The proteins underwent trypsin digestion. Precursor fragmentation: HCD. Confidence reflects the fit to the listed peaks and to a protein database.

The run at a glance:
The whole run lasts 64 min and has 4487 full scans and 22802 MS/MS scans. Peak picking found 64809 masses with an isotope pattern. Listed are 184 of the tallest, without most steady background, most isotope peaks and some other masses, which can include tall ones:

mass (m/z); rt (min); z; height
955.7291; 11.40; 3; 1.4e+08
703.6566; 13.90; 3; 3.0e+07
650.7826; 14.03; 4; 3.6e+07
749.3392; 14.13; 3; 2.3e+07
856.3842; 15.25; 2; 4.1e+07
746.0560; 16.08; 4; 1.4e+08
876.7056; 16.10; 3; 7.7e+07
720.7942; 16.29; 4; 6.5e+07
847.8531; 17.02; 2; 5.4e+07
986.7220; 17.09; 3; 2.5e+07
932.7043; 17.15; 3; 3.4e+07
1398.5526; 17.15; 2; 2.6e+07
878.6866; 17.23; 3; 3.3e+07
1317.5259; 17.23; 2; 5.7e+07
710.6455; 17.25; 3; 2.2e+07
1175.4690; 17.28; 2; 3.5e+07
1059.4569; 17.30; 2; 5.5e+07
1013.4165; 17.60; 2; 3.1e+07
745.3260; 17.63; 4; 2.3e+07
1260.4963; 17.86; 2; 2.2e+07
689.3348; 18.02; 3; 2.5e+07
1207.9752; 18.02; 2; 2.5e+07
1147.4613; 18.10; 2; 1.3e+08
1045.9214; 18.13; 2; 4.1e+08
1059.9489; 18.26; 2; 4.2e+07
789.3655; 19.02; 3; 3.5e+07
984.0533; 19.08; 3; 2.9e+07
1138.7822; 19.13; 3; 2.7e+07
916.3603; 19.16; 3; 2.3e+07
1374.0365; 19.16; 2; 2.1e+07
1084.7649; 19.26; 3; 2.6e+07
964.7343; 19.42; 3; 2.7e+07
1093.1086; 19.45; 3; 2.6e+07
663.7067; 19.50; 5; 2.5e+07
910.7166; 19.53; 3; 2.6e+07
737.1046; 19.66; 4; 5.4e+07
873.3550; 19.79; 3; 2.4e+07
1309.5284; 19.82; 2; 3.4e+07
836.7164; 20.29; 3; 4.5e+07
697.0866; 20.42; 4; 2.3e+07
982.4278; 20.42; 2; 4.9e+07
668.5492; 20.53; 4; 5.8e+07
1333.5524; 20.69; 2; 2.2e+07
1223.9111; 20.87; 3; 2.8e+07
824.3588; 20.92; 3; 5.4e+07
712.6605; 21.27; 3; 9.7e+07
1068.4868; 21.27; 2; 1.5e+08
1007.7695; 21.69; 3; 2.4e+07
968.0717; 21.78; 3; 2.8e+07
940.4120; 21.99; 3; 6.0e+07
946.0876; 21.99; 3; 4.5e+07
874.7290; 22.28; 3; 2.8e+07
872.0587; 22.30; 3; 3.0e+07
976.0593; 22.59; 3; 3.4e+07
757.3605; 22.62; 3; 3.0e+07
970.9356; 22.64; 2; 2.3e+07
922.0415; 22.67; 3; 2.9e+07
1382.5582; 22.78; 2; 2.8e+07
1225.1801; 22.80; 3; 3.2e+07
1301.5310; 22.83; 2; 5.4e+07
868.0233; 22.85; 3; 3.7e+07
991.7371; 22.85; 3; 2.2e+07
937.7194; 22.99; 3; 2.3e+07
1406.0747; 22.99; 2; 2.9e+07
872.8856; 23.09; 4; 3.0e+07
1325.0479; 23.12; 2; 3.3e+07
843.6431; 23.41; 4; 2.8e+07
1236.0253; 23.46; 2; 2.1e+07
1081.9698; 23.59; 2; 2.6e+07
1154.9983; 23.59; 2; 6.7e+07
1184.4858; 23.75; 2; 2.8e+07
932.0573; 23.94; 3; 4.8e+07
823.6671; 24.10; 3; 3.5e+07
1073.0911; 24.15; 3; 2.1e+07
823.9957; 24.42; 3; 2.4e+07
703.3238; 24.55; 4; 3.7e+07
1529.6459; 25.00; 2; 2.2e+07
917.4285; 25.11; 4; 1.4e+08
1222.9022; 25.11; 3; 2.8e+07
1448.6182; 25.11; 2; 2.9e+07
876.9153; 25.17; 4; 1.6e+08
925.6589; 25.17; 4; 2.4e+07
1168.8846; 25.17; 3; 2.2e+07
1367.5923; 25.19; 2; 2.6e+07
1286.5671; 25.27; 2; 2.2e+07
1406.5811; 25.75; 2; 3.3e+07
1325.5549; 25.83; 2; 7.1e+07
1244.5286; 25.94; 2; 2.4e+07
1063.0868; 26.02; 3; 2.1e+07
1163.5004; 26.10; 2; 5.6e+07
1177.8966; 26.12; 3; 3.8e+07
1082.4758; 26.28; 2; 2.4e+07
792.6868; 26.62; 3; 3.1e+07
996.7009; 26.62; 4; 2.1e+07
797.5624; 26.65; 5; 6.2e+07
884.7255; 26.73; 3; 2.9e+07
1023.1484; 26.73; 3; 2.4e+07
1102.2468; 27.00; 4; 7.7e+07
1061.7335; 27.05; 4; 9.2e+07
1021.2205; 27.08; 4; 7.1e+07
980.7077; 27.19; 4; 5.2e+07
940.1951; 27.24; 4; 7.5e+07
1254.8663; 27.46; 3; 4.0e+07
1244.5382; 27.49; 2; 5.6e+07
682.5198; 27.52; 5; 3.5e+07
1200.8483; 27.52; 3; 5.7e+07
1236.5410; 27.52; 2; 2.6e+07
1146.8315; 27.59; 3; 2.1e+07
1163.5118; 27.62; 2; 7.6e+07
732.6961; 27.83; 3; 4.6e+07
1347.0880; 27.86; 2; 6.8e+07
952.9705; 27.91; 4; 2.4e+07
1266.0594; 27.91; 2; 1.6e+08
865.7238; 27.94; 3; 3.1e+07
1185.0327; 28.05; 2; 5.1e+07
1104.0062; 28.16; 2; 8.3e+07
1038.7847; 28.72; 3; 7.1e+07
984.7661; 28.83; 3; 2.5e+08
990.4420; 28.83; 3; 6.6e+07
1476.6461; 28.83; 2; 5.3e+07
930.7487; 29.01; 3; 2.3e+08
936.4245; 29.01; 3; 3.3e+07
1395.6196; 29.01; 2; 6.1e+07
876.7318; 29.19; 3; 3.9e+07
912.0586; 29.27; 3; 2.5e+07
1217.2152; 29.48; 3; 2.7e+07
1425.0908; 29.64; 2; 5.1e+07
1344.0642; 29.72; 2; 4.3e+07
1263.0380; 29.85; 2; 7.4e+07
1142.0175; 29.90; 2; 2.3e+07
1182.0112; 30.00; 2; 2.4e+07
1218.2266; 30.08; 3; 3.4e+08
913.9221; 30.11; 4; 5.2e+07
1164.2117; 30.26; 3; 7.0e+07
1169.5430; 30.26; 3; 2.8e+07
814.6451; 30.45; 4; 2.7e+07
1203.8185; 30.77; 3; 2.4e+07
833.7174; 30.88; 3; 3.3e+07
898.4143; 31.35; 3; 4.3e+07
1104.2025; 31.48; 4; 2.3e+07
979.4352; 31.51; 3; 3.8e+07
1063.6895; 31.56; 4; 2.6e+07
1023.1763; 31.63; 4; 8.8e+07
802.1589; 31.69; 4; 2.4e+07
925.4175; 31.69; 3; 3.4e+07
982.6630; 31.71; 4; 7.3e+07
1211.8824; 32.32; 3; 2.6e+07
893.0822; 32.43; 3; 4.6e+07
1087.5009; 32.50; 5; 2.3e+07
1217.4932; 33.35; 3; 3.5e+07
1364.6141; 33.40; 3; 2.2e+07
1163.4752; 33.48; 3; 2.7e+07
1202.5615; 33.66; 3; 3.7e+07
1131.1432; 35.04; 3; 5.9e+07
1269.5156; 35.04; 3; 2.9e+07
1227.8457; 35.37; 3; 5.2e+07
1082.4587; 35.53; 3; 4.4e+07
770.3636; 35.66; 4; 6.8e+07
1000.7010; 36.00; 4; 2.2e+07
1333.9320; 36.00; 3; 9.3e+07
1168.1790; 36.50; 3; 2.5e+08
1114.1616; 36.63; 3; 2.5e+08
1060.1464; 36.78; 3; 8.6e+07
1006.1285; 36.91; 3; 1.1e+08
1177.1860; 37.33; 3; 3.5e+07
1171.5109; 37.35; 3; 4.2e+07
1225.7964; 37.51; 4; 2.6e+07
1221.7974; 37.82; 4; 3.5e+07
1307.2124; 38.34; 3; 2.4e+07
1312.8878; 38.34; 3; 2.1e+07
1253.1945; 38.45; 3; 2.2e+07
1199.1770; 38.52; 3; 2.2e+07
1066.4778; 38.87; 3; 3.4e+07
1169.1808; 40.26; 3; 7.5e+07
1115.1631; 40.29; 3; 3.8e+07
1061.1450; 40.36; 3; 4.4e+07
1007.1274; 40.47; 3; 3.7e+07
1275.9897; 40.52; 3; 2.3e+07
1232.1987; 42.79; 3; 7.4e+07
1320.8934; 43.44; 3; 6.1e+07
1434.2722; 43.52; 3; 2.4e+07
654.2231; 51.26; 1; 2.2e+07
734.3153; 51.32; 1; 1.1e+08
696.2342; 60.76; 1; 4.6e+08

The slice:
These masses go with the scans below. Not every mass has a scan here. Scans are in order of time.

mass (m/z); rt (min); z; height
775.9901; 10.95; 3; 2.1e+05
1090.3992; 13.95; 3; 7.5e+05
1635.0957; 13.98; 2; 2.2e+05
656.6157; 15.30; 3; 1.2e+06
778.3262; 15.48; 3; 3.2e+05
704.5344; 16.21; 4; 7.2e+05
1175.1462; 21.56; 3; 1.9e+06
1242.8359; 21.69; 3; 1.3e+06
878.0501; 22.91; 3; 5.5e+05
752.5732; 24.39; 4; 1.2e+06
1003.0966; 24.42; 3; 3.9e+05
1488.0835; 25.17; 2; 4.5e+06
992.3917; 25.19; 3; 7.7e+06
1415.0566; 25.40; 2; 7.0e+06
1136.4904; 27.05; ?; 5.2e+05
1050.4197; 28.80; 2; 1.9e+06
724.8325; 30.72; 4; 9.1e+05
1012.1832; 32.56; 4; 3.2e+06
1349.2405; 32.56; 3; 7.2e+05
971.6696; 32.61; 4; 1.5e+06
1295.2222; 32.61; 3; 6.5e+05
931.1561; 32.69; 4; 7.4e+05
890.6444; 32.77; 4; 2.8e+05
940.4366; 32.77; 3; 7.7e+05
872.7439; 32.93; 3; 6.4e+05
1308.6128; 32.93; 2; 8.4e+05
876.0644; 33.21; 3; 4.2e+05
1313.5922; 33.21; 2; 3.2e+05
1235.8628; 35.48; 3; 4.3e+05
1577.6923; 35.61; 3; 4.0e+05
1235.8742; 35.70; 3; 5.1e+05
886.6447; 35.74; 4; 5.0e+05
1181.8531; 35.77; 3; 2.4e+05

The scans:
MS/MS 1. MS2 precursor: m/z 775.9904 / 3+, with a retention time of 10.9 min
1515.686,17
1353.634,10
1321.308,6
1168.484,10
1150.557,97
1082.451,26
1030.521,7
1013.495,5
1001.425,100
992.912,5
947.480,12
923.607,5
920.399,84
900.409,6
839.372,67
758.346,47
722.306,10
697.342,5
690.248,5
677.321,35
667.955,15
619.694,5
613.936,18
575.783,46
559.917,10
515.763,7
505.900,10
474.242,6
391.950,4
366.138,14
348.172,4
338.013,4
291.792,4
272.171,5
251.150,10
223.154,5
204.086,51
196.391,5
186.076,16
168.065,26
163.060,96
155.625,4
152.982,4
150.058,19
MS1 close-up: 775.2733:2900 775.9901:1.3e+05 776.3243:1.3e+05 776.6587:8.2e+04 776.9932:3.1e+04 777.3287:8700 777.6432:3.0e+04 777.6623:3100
Fragment annotation:
m/z 168.065: ox HexNAc-2H2O
m/z 186.076: ox HexNAc-H2O
m/z 204.086: ox HexNAc
m/z 223.154: a2
m/z 251.150: b2
m/z 272.171: y2
m/z 348.172: b3-NH3
m/z 366.138: ox HexHexNAc
m/z 474.242: Y0^2
m/z 505.900: Y3^3
m/z 559.917: Y4^3
m/z 575.783: Y1^2
m/z 613.936: Y5^3
m/z 677.321: Y2^2
m/z 697.342: y6
m/z 758.346: Y3^2
m/z 839.372: Y4^2
m/z 920.399: Y5^2
m/z 947.480: Y0
m/z 1150.557: Y1
m/z 1353.634: Y2
m/z 1515.686: Y3
Possible sequences:
- HLN[+1378.4757]SSHPR - fairly confident

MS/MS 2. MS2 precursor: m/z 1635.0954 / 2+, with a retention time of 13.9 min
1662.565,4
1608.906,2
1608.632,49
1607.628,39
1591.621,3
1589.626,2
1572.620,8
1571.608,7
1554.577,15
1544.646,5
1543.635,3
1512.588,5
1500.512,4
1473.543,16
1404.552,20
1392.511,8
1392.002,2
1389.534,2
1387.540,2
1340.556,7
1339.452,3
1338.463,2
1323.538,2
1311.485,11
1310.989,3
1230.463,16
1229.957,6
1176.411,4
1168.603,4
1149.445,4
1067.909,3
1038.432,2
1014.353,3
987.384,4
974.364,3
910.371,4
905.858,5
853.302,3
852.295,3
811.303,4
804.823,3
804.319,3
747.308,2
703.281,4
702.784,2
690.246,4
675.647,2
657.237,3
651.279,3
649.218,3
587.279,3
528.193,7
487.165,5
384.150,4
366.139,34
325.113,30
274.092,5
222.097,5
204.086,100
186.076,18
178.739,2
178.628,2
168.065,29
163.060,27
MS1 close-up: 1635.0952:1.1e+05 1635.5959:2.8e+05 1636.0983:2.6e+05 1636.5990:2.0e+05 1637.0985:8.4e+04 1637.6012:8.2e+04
Fragment annotation:
m/z 168.065: ox HexNAc-2H2O
m/z 186.076: ox HexNAc-H2O
m/z 204.086: ox HexNAc
m/z 366.139: ox HexHexNAc
m/z 528.193: ox Hex2HexNAc
m/z 587.279: y6-CH4SO
m/z 651.279: y6
m/z 702.784: Y0^2
m/z 747.308: y7-CH4SO
m/z 804.319: Y1^2
m/z 804.823: Y1^2 isotope
m/z 811.303: b8
m/z 905.858: Y2^2
m/z 910.371: y8-CH4SO
m/z 974.364: y8
m/z 1038.432: y10-CH4SO
m/z 1067.909: Y4^2
m/z 1404.552: Y0
m/z 1607.628: Y1
m/z 1608.632: Y1 isotope
Possible sequences:
- NSTGAYC[+57.0215]GM[+15.9949]GENK plus an N-glycan near 1865 Da; its composition is open - fairly confident

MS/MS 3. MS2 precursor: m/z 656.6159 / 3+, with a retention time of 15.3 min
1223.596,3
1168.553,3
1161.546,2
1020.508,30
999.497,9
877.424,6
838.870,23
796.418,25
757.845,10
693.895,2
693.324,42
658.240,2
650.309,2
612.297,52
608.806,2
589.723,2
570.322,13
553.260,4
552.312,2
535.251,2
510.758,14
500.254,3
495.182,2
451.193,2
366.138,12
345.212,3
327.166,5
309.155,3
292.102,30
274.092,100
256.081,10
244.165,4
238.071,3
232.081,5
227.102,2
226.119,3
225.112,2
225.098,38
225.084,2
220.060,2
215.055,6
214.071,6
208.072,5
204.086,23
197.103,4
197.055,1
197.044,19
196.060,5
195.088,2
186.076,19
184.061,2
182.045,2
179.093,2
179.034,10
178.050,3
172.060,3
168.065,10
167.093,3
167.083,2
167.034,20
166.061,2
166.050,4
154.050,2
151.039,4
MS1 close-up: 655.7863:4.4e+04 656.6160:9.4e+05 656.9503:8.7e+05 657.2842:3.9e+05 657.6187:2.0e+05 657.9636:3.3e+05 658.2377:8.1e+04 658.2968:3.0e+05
Fragment annotation:
m/z 168.065: ox HexNAc-2H2O
m/z 186.076: ox HexNAc-H2O
m/z 197.103: a2
m/z 204.086: ox HexNAc
m/z 225.098: b2
m/z 226.119: internal PQ
m/z 227.102: internal PE
m/z 244.165: y2
m/z 274.092: ox NeuAc-H2O
m/z 292.102: ox NeuAc
m/z 309.155: internal PQT-H2O
m/z 327.166: internal PQT
m/z 345.212: y3
m/z 366.138: ox HexHexNAc
m/z 451.193: b4
m/z 510.758: Y0^2
m/z 552.312: y5-H2O
m/z 553.260: internal PEPQT
m/z 570.322: y5
m/z 612.297: Y1^2
m/z 650.309: internal PEPQTP
m/z 796.418: y7
m/z 1020.508: Y0
m/z 1223.596: Y1
Possible sequences:
- SHPEPQTPK and O-linked sugar of composition HexNAc1Hex1NeuAc2 (+947.323 Da), position not fixed by the fragments - fairly confident

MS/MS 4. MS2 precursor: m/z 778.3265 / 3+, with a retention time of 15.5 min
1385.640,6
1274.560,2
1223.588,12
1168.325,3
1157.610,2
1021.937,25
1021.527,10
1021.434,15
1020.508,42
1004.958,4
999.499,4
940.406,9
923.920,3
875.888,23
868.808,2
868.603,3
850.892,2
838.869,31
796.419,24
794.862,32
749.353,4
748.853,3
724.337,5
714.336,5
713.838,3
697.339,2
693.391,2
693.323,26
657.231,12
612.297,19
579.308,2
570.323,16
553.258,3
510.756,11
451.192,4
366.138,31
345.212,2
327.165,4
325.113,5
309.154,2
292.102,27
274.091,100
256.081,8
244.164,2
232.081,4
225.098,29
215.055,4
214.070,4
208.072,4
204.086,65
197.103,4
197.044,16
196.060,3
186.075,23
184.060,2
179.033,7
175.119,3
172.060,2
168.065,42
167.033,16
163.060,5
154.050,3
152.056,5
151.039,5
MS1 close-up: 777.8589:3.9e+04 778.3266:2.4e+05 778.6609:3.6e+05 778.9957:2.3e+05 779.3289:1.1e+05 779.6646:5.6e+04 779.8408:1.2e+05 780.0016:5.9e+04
Fragment annotation:
m/z 168.065: ox HexNAc-2H2O
m/z 186.075: ox HexNAc-H2O
m/z 197.103: a2
m/z 204.086: ox HexNAc
m/z 225.098: b2
m/z 244.164: y2
m/z 274.091: ox NeuAc-H2O
m/z 292.102: ox NeuAc
m/z 309.154: internal PQT-H2O
m/z 327.165: internal PQT
m/z 345.212: y3
m/z 366.138: ox HexHexNAc
m/z 451.192: b4
m/z 510.756: Y0^2
m/z 553.258: internal PEPQT
m/z 570.323: y5
m/z 612.297: Y1^2
m/z 657.231: ox HexHexNAcNeuAc
m/z 796.419: y7
m/z 1020.508: Y0
m/z 1223.588: Y1
Possible sequences:
- SHPEPQTPK plus O-linked sugar of composition HexNAc2Hex2NeuAc2 (+1312.455 Da), site not determined - fairly confident

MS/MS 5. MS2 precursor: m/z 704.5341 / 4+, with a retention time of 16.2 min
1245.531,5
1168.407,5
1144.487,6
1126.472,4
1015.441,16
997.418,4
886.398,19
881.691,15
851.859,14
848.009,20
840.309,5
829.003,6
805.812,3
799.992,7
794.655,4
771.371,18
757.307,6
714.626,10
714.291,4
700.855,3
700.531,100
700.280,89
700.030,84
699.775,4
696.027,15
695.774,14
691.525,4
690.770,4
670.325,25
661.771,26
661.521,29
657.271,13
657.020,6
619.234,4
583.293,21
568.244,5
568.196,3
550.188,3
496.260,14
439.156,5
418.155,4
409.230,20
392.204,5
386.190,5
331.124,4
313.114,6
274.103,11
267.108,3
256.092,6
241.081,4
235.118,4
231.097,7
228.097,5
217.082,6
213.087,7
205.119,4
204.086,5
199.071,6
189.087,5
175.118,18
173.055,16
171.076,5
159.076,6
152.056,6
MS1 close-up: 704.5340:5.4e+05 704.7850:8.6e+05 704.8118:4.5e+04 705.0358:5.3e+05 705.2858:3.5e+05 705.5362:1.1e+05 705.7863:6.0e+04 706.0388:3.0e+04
Fragment annotation:
m/z 159.076: internal TG
m/z 171.076: internal TS-H2O
m/z 173.055: b2
m/z 175.118: y1
m/z 189.087: internal TS
m/z 199.071: internal DT-H2O
m/z 205.119: y3^2
m/z 213.087: internal ET-H2O
m/z 217.082: internal DT
m/z 231.097: internal ET
m/z 235.118: internal PH
m/z 256.092: b3-H2O
m/z 267.108: internal HE
m/z 274.103: b3
m/z 313.114: b4-H2O
m/z 331.124: b4
m/z 386.190: y7^2
m/z 392.204: y3-NH3
m/z 409.230: y3
m/z 418.155: b5
m/z 439.156: internal EGDH
m/z 496.260: y4
m/z 568.244: y16^3
m/z 583.293: y5
m/z 661.521: y25^4
m/z 661.771: y25^4 isotope
m/z 670.325: y6
m/z 700.030: precursor-H2O^4
m/z 700.280: precursor-NH3^4
m/z 700.531: precursor-NH3^4 isotope
m/z 714.291: y20^3
m/z 757.307: y21^3
m/z 771.371: y7
m/z 799.992: y22^3
m/z 829.003: y23^3
m/z 848.009: y24^3
m/z 851.859: y16^2
m/z 881.691: y25^3
m/z 886.398: y8
m/z 1015.441: y9
m/z 1126.472: y10-H2O
m/z 1144.487: y10
m/z 1245.531: y11
Possible sequences:
- GDTGSQEGDHEPSGSETEEDTSSSPHR - confident

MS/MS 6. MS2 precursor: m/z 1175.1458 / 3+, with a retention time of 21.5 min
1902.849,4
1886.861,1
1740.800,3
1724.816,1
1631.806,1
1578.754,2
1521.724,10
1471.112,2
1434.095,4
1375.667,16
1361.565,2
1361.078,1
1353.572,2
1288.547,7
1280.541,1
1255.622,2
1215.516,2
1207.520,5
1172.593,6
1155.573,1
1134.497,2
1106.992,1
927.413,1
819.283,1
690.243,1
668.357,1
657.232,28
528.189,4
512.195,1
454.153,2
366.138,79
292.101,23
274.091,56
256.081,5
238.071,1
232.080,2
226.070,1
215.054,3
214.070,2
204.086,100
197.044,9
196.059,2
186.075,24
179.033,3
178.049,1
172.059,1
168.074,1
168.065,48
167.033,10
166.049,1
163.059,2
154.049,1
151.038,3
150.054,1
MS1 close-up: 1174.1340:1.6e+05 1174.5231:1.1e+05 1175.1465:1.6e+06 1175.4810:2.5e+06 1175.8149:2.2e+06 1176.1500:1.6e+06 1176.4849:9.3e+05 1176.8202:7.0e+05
Fragment annotation:
m/z 168.065: ox HexNAc-2H2O
m/z 186.075: ox HexNAc-H2O
m/z 204.086: ox HexNAc
m/z 274.091: ox NeuAc-H2O
m/z 292.101: ox NeuAc
m/z 366.138: ox HexHexNAc
m/z 512.195: ox HexHexNAcFuc
m/z 528.189: ox Hex2HexNAc
m/z 657.232: ox HexHexNAcNeuAc
m/z 668.357: y6
m/z 927.413: b8
m/z 1172.593: Y0
m/z 1375.667: Y1
m/z 1521.724: Y1+Fuc
m/z 1578.754: Y2
m/z 1724.816: Y2+Fuc
m/z 1740.800: Y3
m/z 1902.849: Y4
Possible sequences:
- YVQN[+2350.8304]GTYTVK - fairly confident

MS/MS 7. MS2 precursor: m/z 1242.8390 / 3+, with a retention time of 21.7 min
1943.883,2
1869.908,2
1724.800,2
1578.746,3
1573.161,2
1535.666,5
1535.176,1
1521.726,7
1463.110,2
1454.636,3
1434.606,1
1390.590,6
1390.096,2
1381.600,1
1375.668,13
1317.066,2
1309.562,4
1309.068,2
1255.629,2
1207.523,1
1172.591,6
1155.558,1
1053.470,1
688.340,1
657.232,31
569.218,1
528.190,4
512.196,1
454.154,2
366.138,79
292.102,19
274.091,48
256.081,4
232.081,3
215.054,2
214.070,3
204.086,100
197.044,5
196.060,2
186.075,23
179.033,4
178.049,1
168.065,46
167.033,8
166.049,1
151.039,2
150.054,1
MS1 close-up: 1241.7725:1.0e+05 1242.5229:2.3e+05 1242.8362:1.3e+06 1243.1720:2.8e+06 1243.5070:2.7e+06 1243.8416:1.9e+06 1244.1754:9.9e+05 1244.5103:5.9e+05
Fragment annotation: none
Possible sequences: not identified

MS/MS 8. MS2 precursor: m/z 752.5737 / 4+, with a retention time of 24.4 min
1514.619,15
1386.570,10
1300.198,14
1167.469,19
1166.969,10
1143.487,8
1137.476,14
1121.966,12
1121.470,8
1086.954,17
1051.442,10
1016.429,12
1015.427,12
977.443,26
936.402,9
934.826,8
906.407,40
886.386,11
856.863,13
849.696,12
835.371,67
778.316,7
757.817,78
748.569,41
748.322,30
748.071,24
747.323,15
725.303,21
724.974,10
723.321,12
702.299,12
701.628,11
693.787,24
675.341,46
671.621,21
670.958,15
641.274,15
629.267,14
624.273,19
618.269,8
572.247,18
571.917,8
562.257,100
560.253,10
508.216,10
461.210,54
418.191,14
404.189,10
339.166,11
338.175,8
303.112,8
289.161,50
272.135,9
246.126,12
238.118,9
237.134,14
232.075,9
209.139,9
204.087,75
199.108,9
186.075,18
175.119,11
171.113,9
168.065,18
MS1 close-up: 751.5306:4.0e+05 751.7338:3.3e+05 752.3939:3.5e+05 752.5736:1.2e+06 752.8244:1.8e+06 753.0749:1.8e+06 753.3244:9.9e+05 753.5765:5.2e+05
Fragment annotation:
m/z 171.113: internal PT-CO
m/z 175.119: y1
m/z 199.108: internal PT
m/z 209.139: a2
m/z 232.075: internal C[+57.0215]A
m/z 237.134: b2
m/z 272.135: y2-NH3
m/z 289.161: y2
m/z 303.112: internal C[+57.0215]AA
m/z 338.175: y6^2
m/z 404.189: y3
m/z 418.191: y7^2
m/z 461.210: y4
m/z 508.216: b8^2
m/z 560.253: b5
m/z 562.257: y5
m/z 572.247: b9^2
m/z 624.273: b16^3
m/z 629.267: b10^2
m/z 675.341: y6
m/z 693.787: b11^2
m/z 723.321: b6
m/z 724.974: b19^3
m/z 725.303: b19^3 isotope
m/z 747.323: y14^2
m/z 748.071: precursor-H2O^4
m/z 748.322: precursor-NH3^4
m/z 748.569: precursor-NH3^4 isotope
m/z 757.817: b12^2
m/z 778.316: b20^3
m/z 835.371: y7
m/z 849.696: b22^3
m/z 856.863: b14^2
m/z 886.386: b7
m/z 906.407: y8
m/z 977.443: y9
m/z 1015.427: b8
m/z 1016.429: b8 isotope
m/z 1051.442: b18^2
m/z 1086.954: b19^2
m/z 1137.476: y10
m/z 1143.487: b9
m/z 1166.969: b20^2
m/z 1167.469: b20^2 isotope
m/z 1386.570: b11
m/z 1514.619: b12
Possible sequences:
- HVDAHYYEQNEQPTGTC[+57.0215]AAC[+57.0215]ITGDNR - confident

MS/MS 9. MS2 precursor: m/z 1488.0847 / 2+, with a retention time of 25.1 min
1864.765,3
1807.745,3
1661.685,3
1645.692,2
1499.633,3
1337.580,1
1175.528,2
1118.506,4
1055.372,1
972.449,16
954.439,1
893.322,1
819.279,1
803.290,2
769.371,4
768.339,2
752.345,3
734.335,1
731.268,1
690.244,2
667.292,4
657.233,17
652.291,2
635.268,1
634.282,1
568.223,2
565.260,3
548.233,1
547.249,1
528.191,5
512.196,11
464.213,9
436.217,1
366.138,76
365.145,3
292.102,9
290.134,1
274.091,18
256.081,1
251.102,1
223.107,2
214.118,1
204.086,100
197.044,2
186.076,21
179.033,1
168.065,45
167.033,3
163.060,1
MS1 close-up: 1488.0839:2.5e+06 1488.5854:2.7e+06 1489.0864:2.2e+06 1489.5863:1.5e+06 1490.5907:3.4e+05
Fragment annotation:
m/z 168.065: ox HexNAc-2H2O
m/z 186.076: ox HexNAc-H2O
m/z 204.086: ox HexNAc
m/z 274.091: ox NeuAc-H2O
m/z 292.102: ox NeuAc
m/z 366.138: ox HexHexNAc
m/z 512.196: ox HexHexNAcFuc
m/z 528.191: ox Hex2HexNAc
m/z 547.249: Y0^2
m/z 548.233: y4
m/z 635.268: y5
m/z 657.233: ox HexHexNAcNeuAc
m/z 1499.633: Y2
m/z 1645.692: Y2+Fuc
m/z 1661.685: Y3
Possible sequences:
- NTSRSEEDR carrying about 1882 Da of N-glycan of unsettled composition - fairly confident

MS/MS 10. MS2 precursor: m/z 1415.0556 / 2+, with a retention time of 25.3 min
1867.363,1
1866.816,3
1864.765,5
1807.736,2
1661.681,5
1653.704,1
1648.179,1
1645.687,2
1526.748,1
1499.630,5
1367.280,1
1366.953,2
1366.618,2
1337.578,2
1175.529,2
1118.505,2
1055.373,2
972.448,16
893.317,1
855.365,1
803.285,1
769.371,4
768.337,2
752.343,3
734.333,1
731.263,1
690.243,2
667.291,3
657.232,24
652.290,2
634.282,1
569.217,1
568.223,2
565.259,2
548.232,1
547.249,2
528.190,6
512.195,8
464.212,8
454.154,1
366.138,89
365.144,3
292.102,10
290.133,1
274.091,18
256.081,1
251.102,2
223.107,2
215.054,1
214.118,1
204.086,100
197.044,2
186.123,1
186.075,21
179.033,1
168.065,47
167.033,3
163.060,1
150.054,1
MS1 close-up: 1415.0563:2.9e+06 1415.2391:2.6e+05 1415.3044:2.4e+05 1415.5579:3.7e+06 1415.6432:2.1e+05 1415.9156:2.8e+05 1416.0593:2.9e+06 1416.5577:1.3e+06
Fragment annotation: none
Possible sequences: unknown

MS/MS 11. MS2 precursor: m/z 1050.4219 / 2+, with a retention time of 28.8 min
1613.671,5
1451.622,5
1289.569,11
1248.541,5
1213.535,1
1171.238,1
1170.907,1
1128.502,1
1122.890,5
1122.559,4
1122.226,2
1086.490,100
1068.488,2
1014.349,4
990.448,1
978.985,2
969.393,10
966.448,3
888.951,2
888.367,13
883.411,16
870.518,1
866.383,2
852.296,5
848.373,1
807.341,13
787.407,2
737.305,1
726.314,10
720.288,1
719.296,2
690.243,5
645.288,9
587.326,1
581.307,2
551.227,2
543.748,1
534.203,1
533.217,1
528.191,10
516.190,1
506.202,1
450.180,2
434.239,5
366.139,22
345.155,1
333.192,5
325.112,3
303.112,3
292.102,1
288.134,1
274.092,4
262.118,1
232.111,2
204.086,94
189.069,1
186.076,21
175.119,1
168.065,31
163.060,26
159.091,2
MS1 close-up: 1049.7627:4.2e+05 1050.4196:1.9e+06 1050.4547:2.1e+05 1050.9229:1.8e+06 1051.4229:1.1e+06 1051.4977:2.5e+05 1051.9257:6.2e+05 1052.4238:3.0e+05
Fragment annotation:
m/z 159.091: immonium W
m/z 168.065: ox HexNAc-2H2O
m/z 186.076: ox HexNAc-H2O
m/z 189.069: b2
m/z 204.086: ox HexNAc
m/z 262.118: internal NF
m/z 288.134: internal TW
m/z 303.112: b3
m/z 333.192: y2
m/z 366.139: ox HexHexNAc
m/z 434.239: y3
m/z 450.180: b4
m/z 528.191: ox Hex2HexNAc
m/z 533.217: b5-H2O
m/z 534.203: b5-NH3
m/z 543.748: Y1^2
m/z 551.227: b5
m/z 581.307: y4
m/z 645.288: Y2^2
m/z 719.296: b6-H2O
m/z 726.314: Y3^2
m/z 737.305: b6
m/z 807.341: Y4^2
m/z 883.411: Y0
m/z 888.367: Y5^2
m/z 1086.490: Y1
m/z 1289.569: Y2
m/z 1451.622: Y3
m/z 1613.671: Y4
Possible sequences:
- GMNFTWK with an N-glycan of about 1216 Da, composition not settled - fairly confident

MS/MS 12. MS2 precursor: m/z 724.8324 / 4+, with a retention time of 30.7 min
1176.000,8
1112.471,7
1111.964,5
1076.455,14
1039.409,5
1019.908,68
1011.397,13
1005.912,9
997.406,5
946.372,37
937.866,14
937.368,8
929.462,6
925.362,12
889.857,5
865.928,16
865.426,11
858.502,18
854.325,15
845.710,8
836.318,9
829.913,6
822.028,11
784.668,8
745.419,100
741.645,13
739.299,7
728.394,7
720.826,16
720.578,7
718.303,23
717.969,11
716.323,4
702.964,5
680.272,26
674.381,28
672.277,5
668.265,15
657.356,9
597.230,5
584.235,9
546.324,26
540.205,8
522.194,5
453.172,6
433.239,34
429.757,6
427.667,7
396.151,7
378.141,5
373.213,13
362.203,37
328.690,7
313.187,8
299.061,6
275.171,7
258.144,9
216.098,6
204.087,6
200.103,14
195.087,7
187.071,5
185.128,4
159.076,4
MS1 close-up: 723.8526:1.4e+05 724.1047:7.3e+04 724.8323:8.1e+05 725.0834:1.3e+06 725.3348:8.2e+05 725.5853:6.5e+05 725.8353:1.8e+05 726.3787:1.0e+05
Fragment annotation:
m/z 159.076: internal AS
m/z 185.128: internal IA
m/z 187.071: internal AD
m/z 195.087: internal HG
m/z 200.103: internal QA
m/z 216.098: internal SQ
m/z 258.144: y2-NH3
m/z 275.171: y2
m/z 313.187: internal IAQ
m/z 328.690: y6-H2O^2
m/z 362.203: y3
m/z 373.213: y7^2
m/z 378.141: b3-H2O
m/z 396.151: b3
m/z 427.667: b9^2
m/z 429.757: y8^2
m/z 433.239: y4
m/z 453.172: b4
m/z 522.194: b5-H2O
m/z 540.205: b5
m/z 546.324: y5
m/z 584.235: b12^2
m/z 597.230: b6
m/z 657.356: y6-NH3
m/z 668.265: b7
m/z 674.381: y6
m/z 680.272: b20^3
m/z 717.969: b21^3
m/z 718.303: b21^3 isotope
m/z 720.578: precursor-NH3^4
m/z 720.826: precursor-NH3^4 isotope
m/z 728.394: y7-NH3
m/z 739.299: b8
m/z 741.645: b22^3
m/z 745.419: y7
m/z 822.028: b24^3
m/z 829.913: y15^2
m/z 836.318: b9-H2O
m/z 845.710: b25^3
m/z 854.325: b9
m/z 858.502: y8
m/z 865.426: y16^2
m/z 865.928: y16^2 isotope
m/z 925.362: b10
m/z 929.462: y17^2
m/z 937.368: b19-H2O^2
m/z 937.866: b19-NH3^2
m/z 946.372: b19^2
m/z 1011.397: b20-NH3^2
m/z 1019.908: b20^2
m/z 1039.409: b11
m/z 1076.455: b21^2
m/z 1111.964: b22^2
m/z 1112.471: b22^2 isotope
m/z 1176.000: b23^2
Possible sequences:
- EEHGSGAADANQAEGHESNFIAQLASQK - confident

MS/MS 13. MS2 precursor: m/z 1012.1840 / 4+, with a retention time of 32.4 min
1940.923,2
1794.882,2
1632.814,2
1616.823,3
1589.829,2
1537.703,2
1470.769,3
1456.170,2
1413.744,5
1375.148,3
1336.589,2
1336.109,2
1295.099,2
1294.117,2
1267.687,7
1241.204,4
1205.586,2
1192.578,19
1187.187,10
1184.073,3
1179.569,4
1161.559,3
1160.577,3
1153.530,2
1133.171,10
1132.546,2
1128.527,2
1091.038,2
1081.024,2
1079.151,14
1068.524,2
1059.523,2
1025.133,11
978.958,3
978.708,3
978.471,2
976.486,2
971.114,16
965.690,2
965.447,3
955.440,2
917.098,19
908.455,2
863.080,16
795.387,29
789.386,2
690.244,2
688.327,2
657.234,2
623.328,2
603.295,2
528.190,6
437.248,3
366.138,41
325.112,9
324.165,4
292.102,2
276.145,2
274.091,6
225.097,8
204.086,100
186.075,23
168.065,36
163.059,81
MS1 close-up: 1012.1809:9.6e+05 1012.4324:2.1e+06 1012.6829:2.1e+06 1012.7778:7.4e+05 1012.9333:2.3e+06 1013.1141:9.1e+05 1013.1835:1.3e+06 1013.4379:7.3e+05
Fragment annotation:
m/z 168.065: ox HexNAc-2H2O
m/z 186.075: ox HexNAc-H2O
m/z 204.086: ox HexNAc
m/z 225.097: b2
m/z 324.165: b3
m/z 366.138: ox HexHexNAc
m/z 437.248: b4
m/z 528.190: ox Hex2HexNAc
m/z 603.295: b10^2
m/z 623.328: b5
m/z 795.387: Y1^3
m/z 863.080: Y2^3
m/z 917.098: Y3^3
m/z 955.440: b8
m/z 971.114: Y4^3
m/z 976.486: y8
m/z 1025.133: Y5^3
m/z 1068.524: b9
m/z 1091.038: Y0^2
m/z 1192.578: Y1^2
m/z 1205.586: b10
m/z 1294.117: Y2^2
m/z 1375.148: Y3^2
m/z 1456.170: Y4^2
Possible sequences:
- HSVLWNAM[+15.9949]IHPLC[+57.0215]NMTLK with an N-glycan of about 1865 Da, composition not settled - fairly confident

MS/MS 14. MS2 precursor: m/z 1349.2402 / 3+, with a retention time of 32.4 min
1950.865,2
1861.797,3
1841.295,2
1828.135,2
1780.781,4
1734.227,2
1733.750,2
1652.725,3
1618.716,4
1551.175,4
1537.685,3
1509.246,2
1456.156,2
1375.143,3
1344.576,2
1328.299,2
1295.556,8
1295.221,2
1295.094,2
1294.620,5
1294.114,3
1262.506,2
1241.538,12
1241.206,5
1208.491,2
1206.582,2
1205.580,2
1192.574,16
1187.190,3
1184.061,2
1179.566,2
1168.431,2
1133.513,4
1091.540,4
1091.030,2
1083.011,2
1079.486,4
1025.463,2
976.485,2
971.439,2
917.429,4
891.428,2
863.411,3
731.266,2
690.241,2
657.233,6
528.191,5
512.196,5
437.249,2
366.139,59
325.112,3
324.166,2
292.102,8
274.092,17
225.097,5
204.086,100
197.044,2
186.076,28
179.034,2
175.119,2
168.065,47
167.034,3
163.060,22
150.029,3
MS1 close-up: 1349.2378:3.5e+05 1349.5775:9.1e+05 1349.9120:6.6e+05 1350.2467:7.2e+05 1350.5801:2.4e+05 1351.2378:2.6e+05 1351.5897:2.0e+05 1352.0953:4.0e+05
Fragment annotation:
m/z 168.065: ox HexNAc-2H2O
m/z 186.076: ox HexNAc-H2O
m/z 204.086: ox HexNAc
m/z 225.097: b2
m/z 324.166: b3
m/z 366.139: ox HexHexNAc
m/z 437.249: b4
m/z 528.191: ox Hex2HexNAc
m/z 976.485: y8
m/z 1091.030: Y0^2
m/z 1091.540: Y0^2 isotope
m/z 1192.574: Y1^2
m/z 1205.580: b10
m/z 1206.582: b10 isotope
m/z 1294.114: Y2^2
m/z 1294.620: Y2^2 isotope
m/z 1375.143: Y3^2
m/z 1456.156: Y4^2
Possible sequences:
- HSVLWNAM[+15.9949]IHPLC[+57.0215]NMTLK, glycosylated (about 1865 Da of glycan, composition uncertain) - fairly confident

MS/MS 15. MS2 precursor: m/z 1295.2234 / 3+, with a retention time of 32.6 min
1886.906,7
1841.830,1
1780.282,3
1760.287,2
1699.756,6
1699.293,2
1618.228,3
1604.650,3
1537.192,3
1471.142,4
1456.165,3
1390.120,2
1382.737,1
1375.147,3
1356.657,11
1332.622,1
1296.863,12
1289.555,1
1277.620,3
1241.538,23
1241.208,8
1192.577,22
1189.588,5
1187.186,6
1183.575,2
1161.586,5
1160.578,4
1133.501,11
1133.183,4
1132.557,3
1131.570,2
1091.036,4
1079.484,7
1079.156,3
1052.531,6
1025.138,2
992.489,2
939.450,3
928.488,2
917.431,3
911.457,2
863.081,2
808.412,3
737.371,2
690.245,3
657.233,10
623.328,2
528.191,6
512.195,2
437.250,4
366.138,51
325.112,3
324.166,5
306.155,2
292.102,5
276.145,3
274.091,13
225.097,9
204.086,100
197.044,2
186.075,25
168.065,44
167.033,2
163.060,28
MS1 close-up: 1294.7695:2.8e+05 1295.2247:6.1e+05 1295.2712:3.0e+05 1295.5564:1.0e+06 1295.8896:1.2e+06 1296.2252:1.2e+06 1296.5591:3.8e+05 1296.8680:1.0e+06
Fragment annotation:
m/z 168.065: ox HexNAc-2H2O
m/z 186.075: ox HexNAc-H2O
m/z 204.086: ox HexNAc
m/z 225.097: b2
m/z 306.155: b3-H2O
m/z 324.166: b3
m/z 366.138: ox HexHexNAc
m/z 437.250: b4
m/z 528.191: ox Hex2HexNAc
m/z 623.328: b5
m/z 737.371: b6
m/z 808.412: b7
m/z 863.081: Y2^3
m/z 911.457: a8
m/z 928.488: y8-CH4SO
m/z 939.450: b8
m/z 992.489: y8
m/z 1025.138: Y5^3
m/z 1052.531: b9
m/z 1091.036: Y0^2
m/z 1189.588: b10
m/z 1192.577: Y1^2
m/z 1375.147: Y3^2
m/z 1456.165: Y4^2
m/z 1537.192: Y5^2
Possible sequences:
- HSVLWNAMIHPLC[+57.0215]NM[+15.9949]TLK plus an N-glycan near 1703 Da; its composition is open - fairly confident

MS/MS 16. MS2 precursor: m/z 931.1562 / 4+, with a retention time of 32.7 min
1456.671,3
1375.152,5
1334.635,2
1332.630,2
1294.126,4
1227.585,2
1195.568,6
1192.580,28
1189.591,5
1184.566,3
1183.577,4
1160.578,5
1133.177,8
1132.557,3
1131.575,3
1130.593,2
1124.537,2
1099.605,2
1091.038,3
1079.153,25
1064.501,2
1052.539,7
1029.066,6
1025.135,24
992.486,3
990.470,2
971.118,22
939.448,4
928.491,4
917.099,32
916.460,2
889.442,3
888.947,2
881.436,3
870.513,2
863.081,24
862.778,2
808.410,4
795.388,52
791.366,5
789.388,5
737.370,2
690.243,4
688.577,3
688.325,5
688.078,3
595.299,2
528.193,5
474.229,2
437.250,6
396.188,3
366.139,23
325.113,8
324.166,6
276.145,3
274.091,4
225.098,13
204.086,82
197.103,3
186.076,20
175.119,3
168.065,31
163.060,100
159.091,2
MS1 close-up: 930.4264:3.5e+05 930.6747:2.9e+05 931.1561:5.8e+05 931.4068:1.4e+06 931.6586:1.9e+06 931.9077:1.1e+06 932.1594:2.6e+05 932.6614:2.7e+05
Fragment annotation:
m/z 159.091: immonium W
m/z 168.065: ox HexNAc-2H2O
m/z 186.076: ox HexNAc-H2O
m/z 197.103: a2
m/z 204.086: ox HexNAc
m/z 225.098: b2
m/z 324.166: b3
m/z 366.139: ox HexHexNAc
m/z 437.250: b4
m/z 528.193: ox Hex2HexNAc
m/z 595.299: b10^2
m/z 688.078: Y3^4
m/z 688.325: Y3^4 isotope
m/z 688.577: Y3^4 2nd isotope
m/z 737.370: b6
m/z 795.388: Y1^3
m/z 808.410: b7
m/z 863.081: Y2^3
m/z 917.099: Y3^3
m/z 928.491: y8-CH4SO
m/z 939.448: b8
m/z 971.118: Y4^3
m/z 992.486: y8
m/z 1025.135: Y5^3
m/z 1052.539: b9
m/z 1091.038: Y0^2
m/z 1189.591: b10
m/z 1192.580: Y1^2
m/z 1294.126: Y2^2
m/z 1375.152: Y3^2
Possible sequences:
- HSVLWNAMIHPLC[+57.0215]N[+1540.5285]M[+15.9949]TLK - fairly confident

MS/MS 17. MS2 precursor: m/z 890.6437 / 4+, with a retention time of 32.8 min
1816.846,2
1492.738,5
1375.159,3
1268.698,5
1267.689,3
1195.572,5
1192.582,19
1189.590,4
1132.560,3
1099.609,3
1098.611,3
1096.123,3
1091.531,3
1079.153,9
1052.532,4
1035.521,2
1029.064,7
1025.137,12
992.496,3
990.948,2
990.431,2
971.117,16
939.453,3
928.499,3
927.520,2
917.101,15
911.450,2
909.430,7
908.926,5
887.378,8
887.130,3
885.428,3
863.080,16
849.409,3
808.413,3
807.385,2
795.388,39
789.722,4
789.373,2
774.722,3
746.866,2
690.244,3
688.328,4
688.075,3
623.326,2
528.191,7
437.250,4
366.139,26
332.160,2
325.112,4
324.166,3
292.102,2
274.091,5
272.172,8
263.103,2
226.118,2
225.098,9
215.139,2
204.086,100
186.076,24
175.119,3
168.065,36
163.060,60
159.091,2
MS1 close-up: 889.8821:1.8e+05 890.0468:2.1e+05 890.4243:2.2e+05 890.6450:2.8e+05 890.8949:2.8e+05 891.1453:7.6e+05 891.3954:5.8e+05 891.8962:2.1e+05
Fragment annotation:
m/z 159.091: immonium W
m/z 168.065: ox HexNAc-2H2O
m/z 186.076: ox HexNAc-H2O
m/z 204.086: ox HexNAc
m/z 215.139: internal TL
m/z 225.098: b2
m/z 324.166: b3
m/z 366.139: ox HexHexNAc
m/z 437.250: b4
m/z 528.191: ox Hex2HexNAc
m/z 623.326: b5
m/z 688.075: Y3^4
m/z 688.328: Y3^4 isotope
m/z 795.388: Y1^3
m/z 808.413: b7
m/z 863.080: Y2^3
m/z 911.450: a8
m/z 917.101: Y3^3
m/z 939.453: b8
m/z 971.117: Y4^3
m/z 992.496: y8
m/z 1025.137: Y5^3
m/z 1052.532: b9
m/z 1189.590: b10
m/z 1192.582: Y1^2
m/z 1375.159: Y3^2
Possible sequences:
- HSVLWNAMIHPLC[+57.0215]NM[+15.9949]TLK, glycosylated (about 1378 Da of glycan, composition uncertain) - fairly confident

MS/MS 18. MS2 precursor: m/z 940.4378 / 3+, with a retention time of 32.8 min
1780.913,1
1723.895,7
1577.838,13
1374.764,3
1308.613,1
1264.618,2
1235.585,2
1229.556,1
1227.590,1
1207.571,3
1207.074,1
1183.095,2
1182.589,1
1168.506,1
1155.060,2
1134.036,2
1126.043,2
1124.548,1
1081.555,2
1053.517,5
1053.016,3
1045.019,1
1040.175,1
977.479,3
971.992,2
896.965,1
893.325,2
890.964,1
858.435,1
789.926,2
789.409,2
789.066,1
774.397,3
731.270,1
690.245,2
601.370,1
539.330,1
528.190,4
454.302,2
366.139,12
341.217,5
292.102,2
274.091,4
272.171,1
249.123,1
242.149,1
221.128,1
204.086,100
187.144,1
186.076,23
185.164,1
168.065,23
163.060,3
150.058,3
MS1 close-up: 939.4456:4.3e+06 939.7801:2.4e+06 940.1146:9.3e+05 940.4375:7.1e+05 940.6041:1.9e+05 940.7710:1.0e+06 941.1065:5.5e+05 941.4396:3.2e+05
Fragment annotation:
m/z 168.065: ox HexNAc-2H2O
m/z 185.164: a2
m/z 186.076: ox HexNAc-H2O
m/z 204.086: ox HexNAc
m/z 242.149: internal QL
m/z 341.217: b3
m/z 366.139: ox HexHexNAc
m/z 454.302: b4
m/z 528.190: ox Hex2HexNAc
m/z 601.370: b5
m/z 774.397: y7
m/z 890.964: Y2^2
m/z 971.992: Y3^2
m/z 1053.016: Y4^2
m/z 1053.517: Y4^2 isotope
m/z 1134.036: Y5^2
m/z 1374.764: Y0
m/z 1577.838: Y1
m/z 1723.895: Y1+Fuc
m/z 1780.913: Y2
Possible sequences:
- LVQLFPNDTSLK carrying about 1445 Da of N-glycan of unsettled composition - fairly confident

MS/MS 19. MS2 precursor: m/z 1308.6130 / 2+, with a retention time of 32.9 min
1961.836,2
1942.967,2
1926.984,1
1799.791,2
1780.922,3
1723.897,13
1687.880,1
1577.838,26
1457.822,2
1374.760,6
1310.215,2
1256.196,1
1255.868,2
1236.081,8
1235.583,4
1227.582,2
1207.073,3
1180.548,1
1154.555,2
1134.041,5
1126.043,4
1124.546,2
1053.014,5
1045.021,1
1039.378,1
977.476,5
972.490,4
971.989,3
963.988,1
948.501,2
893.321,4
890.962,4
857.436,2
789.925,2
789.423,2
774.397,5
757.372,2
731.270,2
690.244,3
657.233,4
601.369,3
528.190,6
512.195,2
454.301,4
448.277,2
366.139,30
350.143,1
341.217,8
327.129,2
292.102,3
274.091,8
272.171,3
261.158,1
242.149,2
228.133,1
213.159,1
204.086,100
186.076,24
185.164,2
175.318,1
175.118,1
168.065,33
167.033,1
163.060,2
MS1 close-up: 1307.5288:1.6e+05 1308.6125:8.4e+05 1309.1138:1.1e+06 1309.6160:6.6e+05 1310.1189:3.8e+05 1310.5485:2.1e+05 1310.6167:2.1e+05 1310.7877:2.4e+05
Fragment annotation:
m/z 168.065: ox HexNAc-2H2O
m/z 185.164: a2
m/z 186.076: ox HexNAc-H2O
m/z 204.086: ox HexNAc
m/z 213.159: b2
m/z 228.133: internal VQ
m/z 242.149: internal QL
m/z 261.158: internal LF
m/z 327.129: internal PND
m/z 341.217: b3
m/z 366.139: ox HexHexNAc
m/z 448.277: y4
m/z 454.301: b4
m/z 512.195: ox HexHexNAcFuc
m/z 528.190: ox Hex2HexNAc
m/z 601.369: b5
m/z 757.372: y7-NH3
m/z 774.397: y7
m/z 789.423: Y1^2
m/z 789.925: Y1^2 isotope
m/z 890.962: Y2^2
m/z 963.988: Y2+Fuc^2
m/z 971.989: Y3^2
m/z 972.490: Y3^2 isotope
m/z 1053.014: Y4^2
m/z 1134.041: Y5^2
m/z 1374.760: Y0
m/z 1577.838: Y1
m/z 1723.897: Y1+Fuc
m/z 1780.922: Y2
m/z 1926.984: Y2+Fuc
m/z 1942.967: Y3
Possible sequences:
- LVQLFPNDTSLK carrying about 1241 Da of N-glycan of unsettled composition - fairly confident

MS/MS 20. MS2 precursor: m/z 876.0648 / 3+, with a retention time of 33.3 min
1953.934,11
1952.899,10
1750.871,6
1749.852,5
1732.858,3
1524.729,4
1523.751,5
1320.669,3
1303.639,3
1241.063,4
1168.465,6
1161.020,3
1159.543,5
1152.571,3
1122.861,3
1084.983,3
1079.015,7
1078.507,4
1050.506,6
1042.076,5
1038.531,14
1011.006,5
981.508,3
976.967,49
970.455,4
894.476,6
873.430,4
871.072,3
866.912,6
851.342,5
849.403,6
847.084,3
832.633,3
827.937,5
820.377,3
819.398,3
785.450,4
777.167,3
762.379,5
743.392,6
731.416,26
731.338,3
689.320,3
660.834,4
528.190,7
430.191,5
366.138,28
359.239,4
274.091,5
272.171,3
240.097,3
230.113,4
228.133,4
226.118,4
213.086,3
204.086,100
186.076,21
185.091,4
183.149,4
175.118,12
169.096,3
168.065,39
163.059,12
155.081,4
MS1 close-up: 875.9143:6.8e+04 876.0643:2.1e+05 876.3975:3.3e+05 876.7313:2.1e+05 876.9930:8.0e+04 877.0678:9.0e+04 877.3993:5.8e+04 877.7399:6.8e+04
Fragment annotation:
m/z 168.065: ox HexNAc-2H2O
m/z 169.096: internal PA
m/z 175.118: y1
m/z 186.076: ox HexNAc-H2O
m/z 204.086: ox HexNAc
m/z 228.133: internal LN
m/z 359.239: y3
m/z 366.138: ox HexHexNAc
m/z 430.191: b4
m/z 528.190: ox Hex2HexNAc
m/z 660.834: y12^2
m/z 731.416: y6
m/z 894.476: y7
m/z 976.967: Y1^2
m/z 981.508: y8
m/z 1038.531: y9
m/z 1078.507: Y2^2
m/z 1079.015: Y2^2 isotope
m/z 1152.571: y10
m/z 1159.543: Y3^2
m/z 1303.639: y12-NH3
m/z 1320.669: y12
m/z 1749.852: Y0
Possible sequences:
- SDLNPANGSYPFQALR plus an N-glycan near 876 Da; its composition is open - fairly confident

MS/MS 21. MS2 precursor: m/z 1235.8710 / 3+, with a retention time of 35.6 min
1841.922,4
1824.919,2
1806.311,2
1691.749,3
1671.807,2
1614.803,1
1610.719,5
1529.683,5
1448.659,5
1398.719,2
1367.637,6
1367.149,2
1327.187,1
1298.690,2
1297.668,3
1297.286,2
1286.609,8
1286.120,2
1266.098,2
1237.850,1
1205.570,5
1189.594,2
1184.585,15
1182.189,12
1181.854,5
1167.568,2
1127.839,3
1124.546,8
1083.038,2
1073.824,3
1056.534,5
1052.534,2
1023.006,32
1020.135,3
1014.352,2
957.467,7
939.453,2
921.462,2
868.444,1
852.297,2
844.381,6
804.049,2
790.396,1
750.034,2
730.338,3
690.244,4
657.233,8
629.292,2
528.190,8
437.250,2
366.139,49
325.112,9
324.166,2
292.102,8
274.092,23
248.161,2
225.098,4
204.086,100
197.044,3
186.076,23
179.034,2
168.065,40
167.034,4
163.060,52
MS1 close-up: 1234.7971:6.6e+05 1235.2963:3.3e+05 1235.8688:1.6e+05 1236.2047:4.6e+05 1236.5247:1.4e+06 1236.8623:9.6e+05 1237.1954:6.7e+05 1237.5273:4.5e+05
Fragment annotation:
m/z 168.065: ox HexNAc-2H2O
m/z 186.076: ox HexNAc-H2O
m/z 204.086: ox HexNAc
m/z 225.098: b2
m/z 324.166: b3
m/z 366.139: ox HexHexNAc
m/z 437.250: b4
m/z 528.190: ox Hex2HexNAc
m/z 790.396: b7-H2O
m/z 921.462: y15^2
m/z 939.453: b8
m/z 1052.534: b9
m/z 1083.038: Y0^2
m/z 1184.585: Y1^2
m/z 1189.594: b10
m/z 1286.120: Y2^2
m/z 1367.149: Y3^2
m/z 1841.922: y15
Possible sequences:
- HSVLWNAMIHPLC[+57.0215]NMTLK with an N-glycan of about 1541 Da, composition not settled - fairly confident

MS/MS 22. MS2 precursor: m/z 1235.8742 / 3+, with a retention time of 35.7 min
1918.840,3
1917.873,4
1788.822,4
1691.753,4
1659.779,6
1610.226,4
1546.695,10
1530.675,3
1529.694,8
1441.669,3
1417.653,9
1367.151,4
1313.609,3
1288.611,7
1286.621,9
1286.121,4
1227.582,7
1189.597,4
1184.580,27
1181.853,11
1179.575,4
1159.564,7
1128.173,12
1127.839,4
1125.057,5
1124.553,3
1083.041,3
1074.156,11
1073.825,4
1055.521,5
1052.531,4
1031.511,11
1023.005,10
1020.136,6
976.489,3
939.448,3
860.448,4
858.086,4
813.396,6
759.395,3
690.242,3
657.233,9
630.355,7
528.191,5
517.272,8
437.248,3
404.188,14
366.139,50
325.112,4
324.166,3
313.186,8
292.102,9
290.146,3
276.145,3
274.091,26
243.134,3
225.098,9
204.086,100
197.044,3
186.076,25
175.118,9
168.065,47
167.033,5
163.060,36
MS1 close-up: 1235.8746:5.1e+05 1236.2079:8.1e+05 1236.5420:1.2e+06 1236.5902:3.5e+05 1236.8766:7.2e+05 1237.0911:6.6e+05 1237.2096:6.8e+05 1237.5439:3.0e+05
Fragment annotation:
m/z 168.065: ox HexNAc-2H2O
m/z 186.076: ox HexNAc-H2O
m/z 204.086: ox HexNAc
m/z 225.098: b2
m/z 324.166: b3
m/z 366.139: ox HexHexNAc
m/z 437.248: b4
m/z 528.191: ox Hex2HexNAc
m/z 939.448: b8
m/z 976.489: y8
m/z 1052.531: b9
m/z 1083.041: Y0^2
m/z 1184.580: Y1^2
m/z 1189.597: b10
m/z 1286.121: Y2^2
m/z 1286.621: Y2^2 isotope
m/z 1367.151: Y3^2
Possible sequences:
- HSVLWNAMIHPLC[+57.0215]NMTLK with an N-glycan of about 1541 Da, composition not settled - fairly confident

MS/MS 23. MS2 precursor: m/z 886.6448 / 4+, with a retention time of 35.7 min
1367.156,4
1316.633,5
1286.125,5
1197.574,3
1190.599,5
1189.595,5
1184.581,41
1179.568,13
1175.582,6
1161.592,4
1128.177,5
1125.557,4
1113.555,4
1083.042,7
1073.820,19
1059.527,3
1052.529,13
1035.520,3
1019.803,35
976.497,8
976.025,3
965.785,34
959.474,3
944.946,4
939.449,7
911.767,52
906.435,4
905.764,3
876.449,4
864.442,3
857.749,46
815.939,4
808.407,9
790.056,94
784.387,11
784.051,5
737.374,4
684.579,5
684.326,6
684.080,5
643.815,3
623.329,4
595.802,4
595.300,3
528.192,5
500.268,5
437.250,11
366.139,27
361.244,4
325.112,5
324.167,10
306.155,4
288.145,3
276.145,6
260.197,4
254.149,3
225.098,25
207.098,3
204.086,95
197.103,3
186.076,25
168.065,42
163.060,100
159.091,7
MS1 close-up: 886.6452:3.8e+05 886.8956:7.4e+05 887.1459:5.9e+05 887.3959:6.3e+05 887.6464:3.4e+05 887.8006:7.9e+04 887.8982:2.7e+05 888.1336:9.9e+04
Fragment annotation:
m/z 159.091: immonium W
m/z 168.065: ox HexNAc-2H2O
m/z 186.076: ox HexNAc-H2O
m/z 197.103: a2
m/z 204.086: ox HexNAc
m/z 225.098: b2
m/z 260.197: y2
m/z 306.155: b3-H2O
m/z 324.167: b3
m/z 361.244: y3
m/z 366.139: ox HexHexNAc
m/z 437.250: b4
m/z 528.192: ox Hex2HexNAc
m/z 595.300: b10^2
m/z 595.802: b10^2 isotope
m/z 623.329: b5
m/z 684.080: Y3^4
m/z 684.326: Y3^4 isotope
m/z 684.579: Y3^4 2nd isotope
m/z 737.374: b6
m/z 790.056: Y1^3
m/z 808.407: b7
m/z 857.749: Y2^3
m/z 911.767: Y3^3
m/z 939.449: b8
m/z 959.474: y8-NH3
m/z 965.785: Y4^3
m/z 976.497: y8
m/z 1019.803: Y5^3
m/z 1052.529: b9
m/z 1083.042: Y0^2
m/z 1113.555: y9
m/z 1161.592: a10
m/z 1184.581: Y1^2
m/z 1189.595: b10
m/z 1190.599: b10 isotope
m/z 1286.125: Y2^2
m/z 1367.156: Y3^2
Possible sequences:
- HSVLWNAMIHPLC[+57.0215]N[+1378.4757]MTLK - fairly confident

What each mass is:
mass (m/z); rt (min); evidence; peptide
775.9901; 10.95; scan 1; HLN[+1378.4757]SSHPR
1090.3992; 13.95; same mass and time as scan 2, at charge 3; NSTGAYC[+57.0215]GM[+15.9949]GENK plus an N-glycan near 1865 Da; its composition is open
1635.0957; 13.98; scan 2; NSTGAYC[+57.0215]GM[+15.9949]GENK plus an N-glycan near 1865 Da; its composition is open
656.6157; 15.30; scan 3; SHPEPQTPK and O-linked sugar of composition HexNAc1Hex1NeuAc2 (+947.323 Da), position not fixed by the fragments
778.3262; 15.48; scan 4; SHPEPQTPK with O-linked sugar of composition HexNAc2Hex2NeuAc2 (+1312.455 Da); the site is not settled
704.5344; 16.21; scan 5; GDTGSQEGDHEPSGSETEEDTSSSPHR
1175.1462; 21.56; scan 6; YVQN[+2350.8304]GTYTVK
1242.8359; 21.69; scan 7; not assigned
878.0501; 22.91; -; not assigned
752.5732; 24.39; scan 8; HVDAHYYEQNEQPTGTC[+57.0215]AAC[+57.0215]ITGDNR
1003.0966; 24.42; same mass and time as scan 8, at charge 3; HVDAHYYEQNEQPTGTC[+57.0215]AAC[+57.0215]ITGDNR
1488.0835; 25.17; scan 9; NTSRSEEDR plus an N-glycan near 1882 Da; its composition is open
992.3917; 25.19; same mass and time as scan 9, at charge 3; NTSRSEEDR, glycosylated (about 1882 Da of glycan, composition uncertain)
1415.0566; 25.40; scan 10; not assigned
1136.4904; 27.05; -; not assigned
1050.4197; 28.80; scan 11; GMNFTWK carrying about 1216 Da of N-glycan of unsettled composition
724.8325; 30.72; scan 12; EEHGSGAADANQAEGHESNFIAQLASQK
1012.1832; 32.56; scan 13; HSVLWNAM[+15.9949]IHPLC[+57.0215]NMTLK, glycosylated (about 1865 Da of glycan, composition uncertain)
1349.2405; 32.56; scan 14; HSVLWNAM[+15.9949]IHPLC[+57.0215]NMTLK carrying about 1865 Da of N-glycan of unsettled composition
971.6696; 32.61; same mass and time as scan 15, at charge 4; HSVLWNAMIHPLC[+57.0215]NM[+15.9949]TLK, glycosylated (about 1703 Da of glycan, composition uncertain)
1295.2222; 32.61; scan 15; HSVLWNAMIHPLC[+57.0215]NM[+15.9949]TLK carrying about 1703 Da of N-glycan of unsettled composition
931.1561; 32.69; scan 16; HSVLWNAMIHPLC[+57.0215]N[+1540.5285]M[+15.9949]TLK
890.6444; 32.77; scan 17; HSVLWNAMIHPLC[+57.0215]NM[+15.9949]TLK with an N-glycan of about 1378 Da, composition not settled
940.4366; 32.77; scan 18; LVQLFPNDTSLK plus an N-glycan near 1445 Da; its composition is open
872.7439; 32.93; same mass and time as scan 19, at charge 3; LVQLFPNDTSLK, glycosylated (about 1241 Da of glycan, composition uncertain)
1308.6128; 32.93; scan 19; LVQLFPNDTSLK, glycosylated (about 1241 Da of glycan, composition uncertain)
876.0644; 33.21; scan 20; SDLNPANGSYPFQALR with an N-glycan of about 876 Da, composition not settled
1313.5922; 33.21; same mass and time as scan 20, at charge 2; SDLNPANGSYPFQALR carrying about 876 Da of N-glycan of unsettled composition
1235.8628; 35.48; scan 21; HSVLWNAMIHPLC[+57.0215]NMTLK carrying about 1541 Da of N-glycan of unsettled composition
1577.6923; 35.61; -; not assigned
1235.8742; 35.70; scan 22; HSVLWNAMIHPLC[+57.0215]NMTLK with an N-glycan of about 1541 Da, composition not settled
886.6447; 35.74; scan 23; HSVLWNAMIHPLC[+57.0215]N[+1378.4757]MTLK
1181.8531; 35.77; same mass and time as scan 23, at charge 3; HSVLWNAMIHPLC[+57.0215]N[+1378.4757]MTLK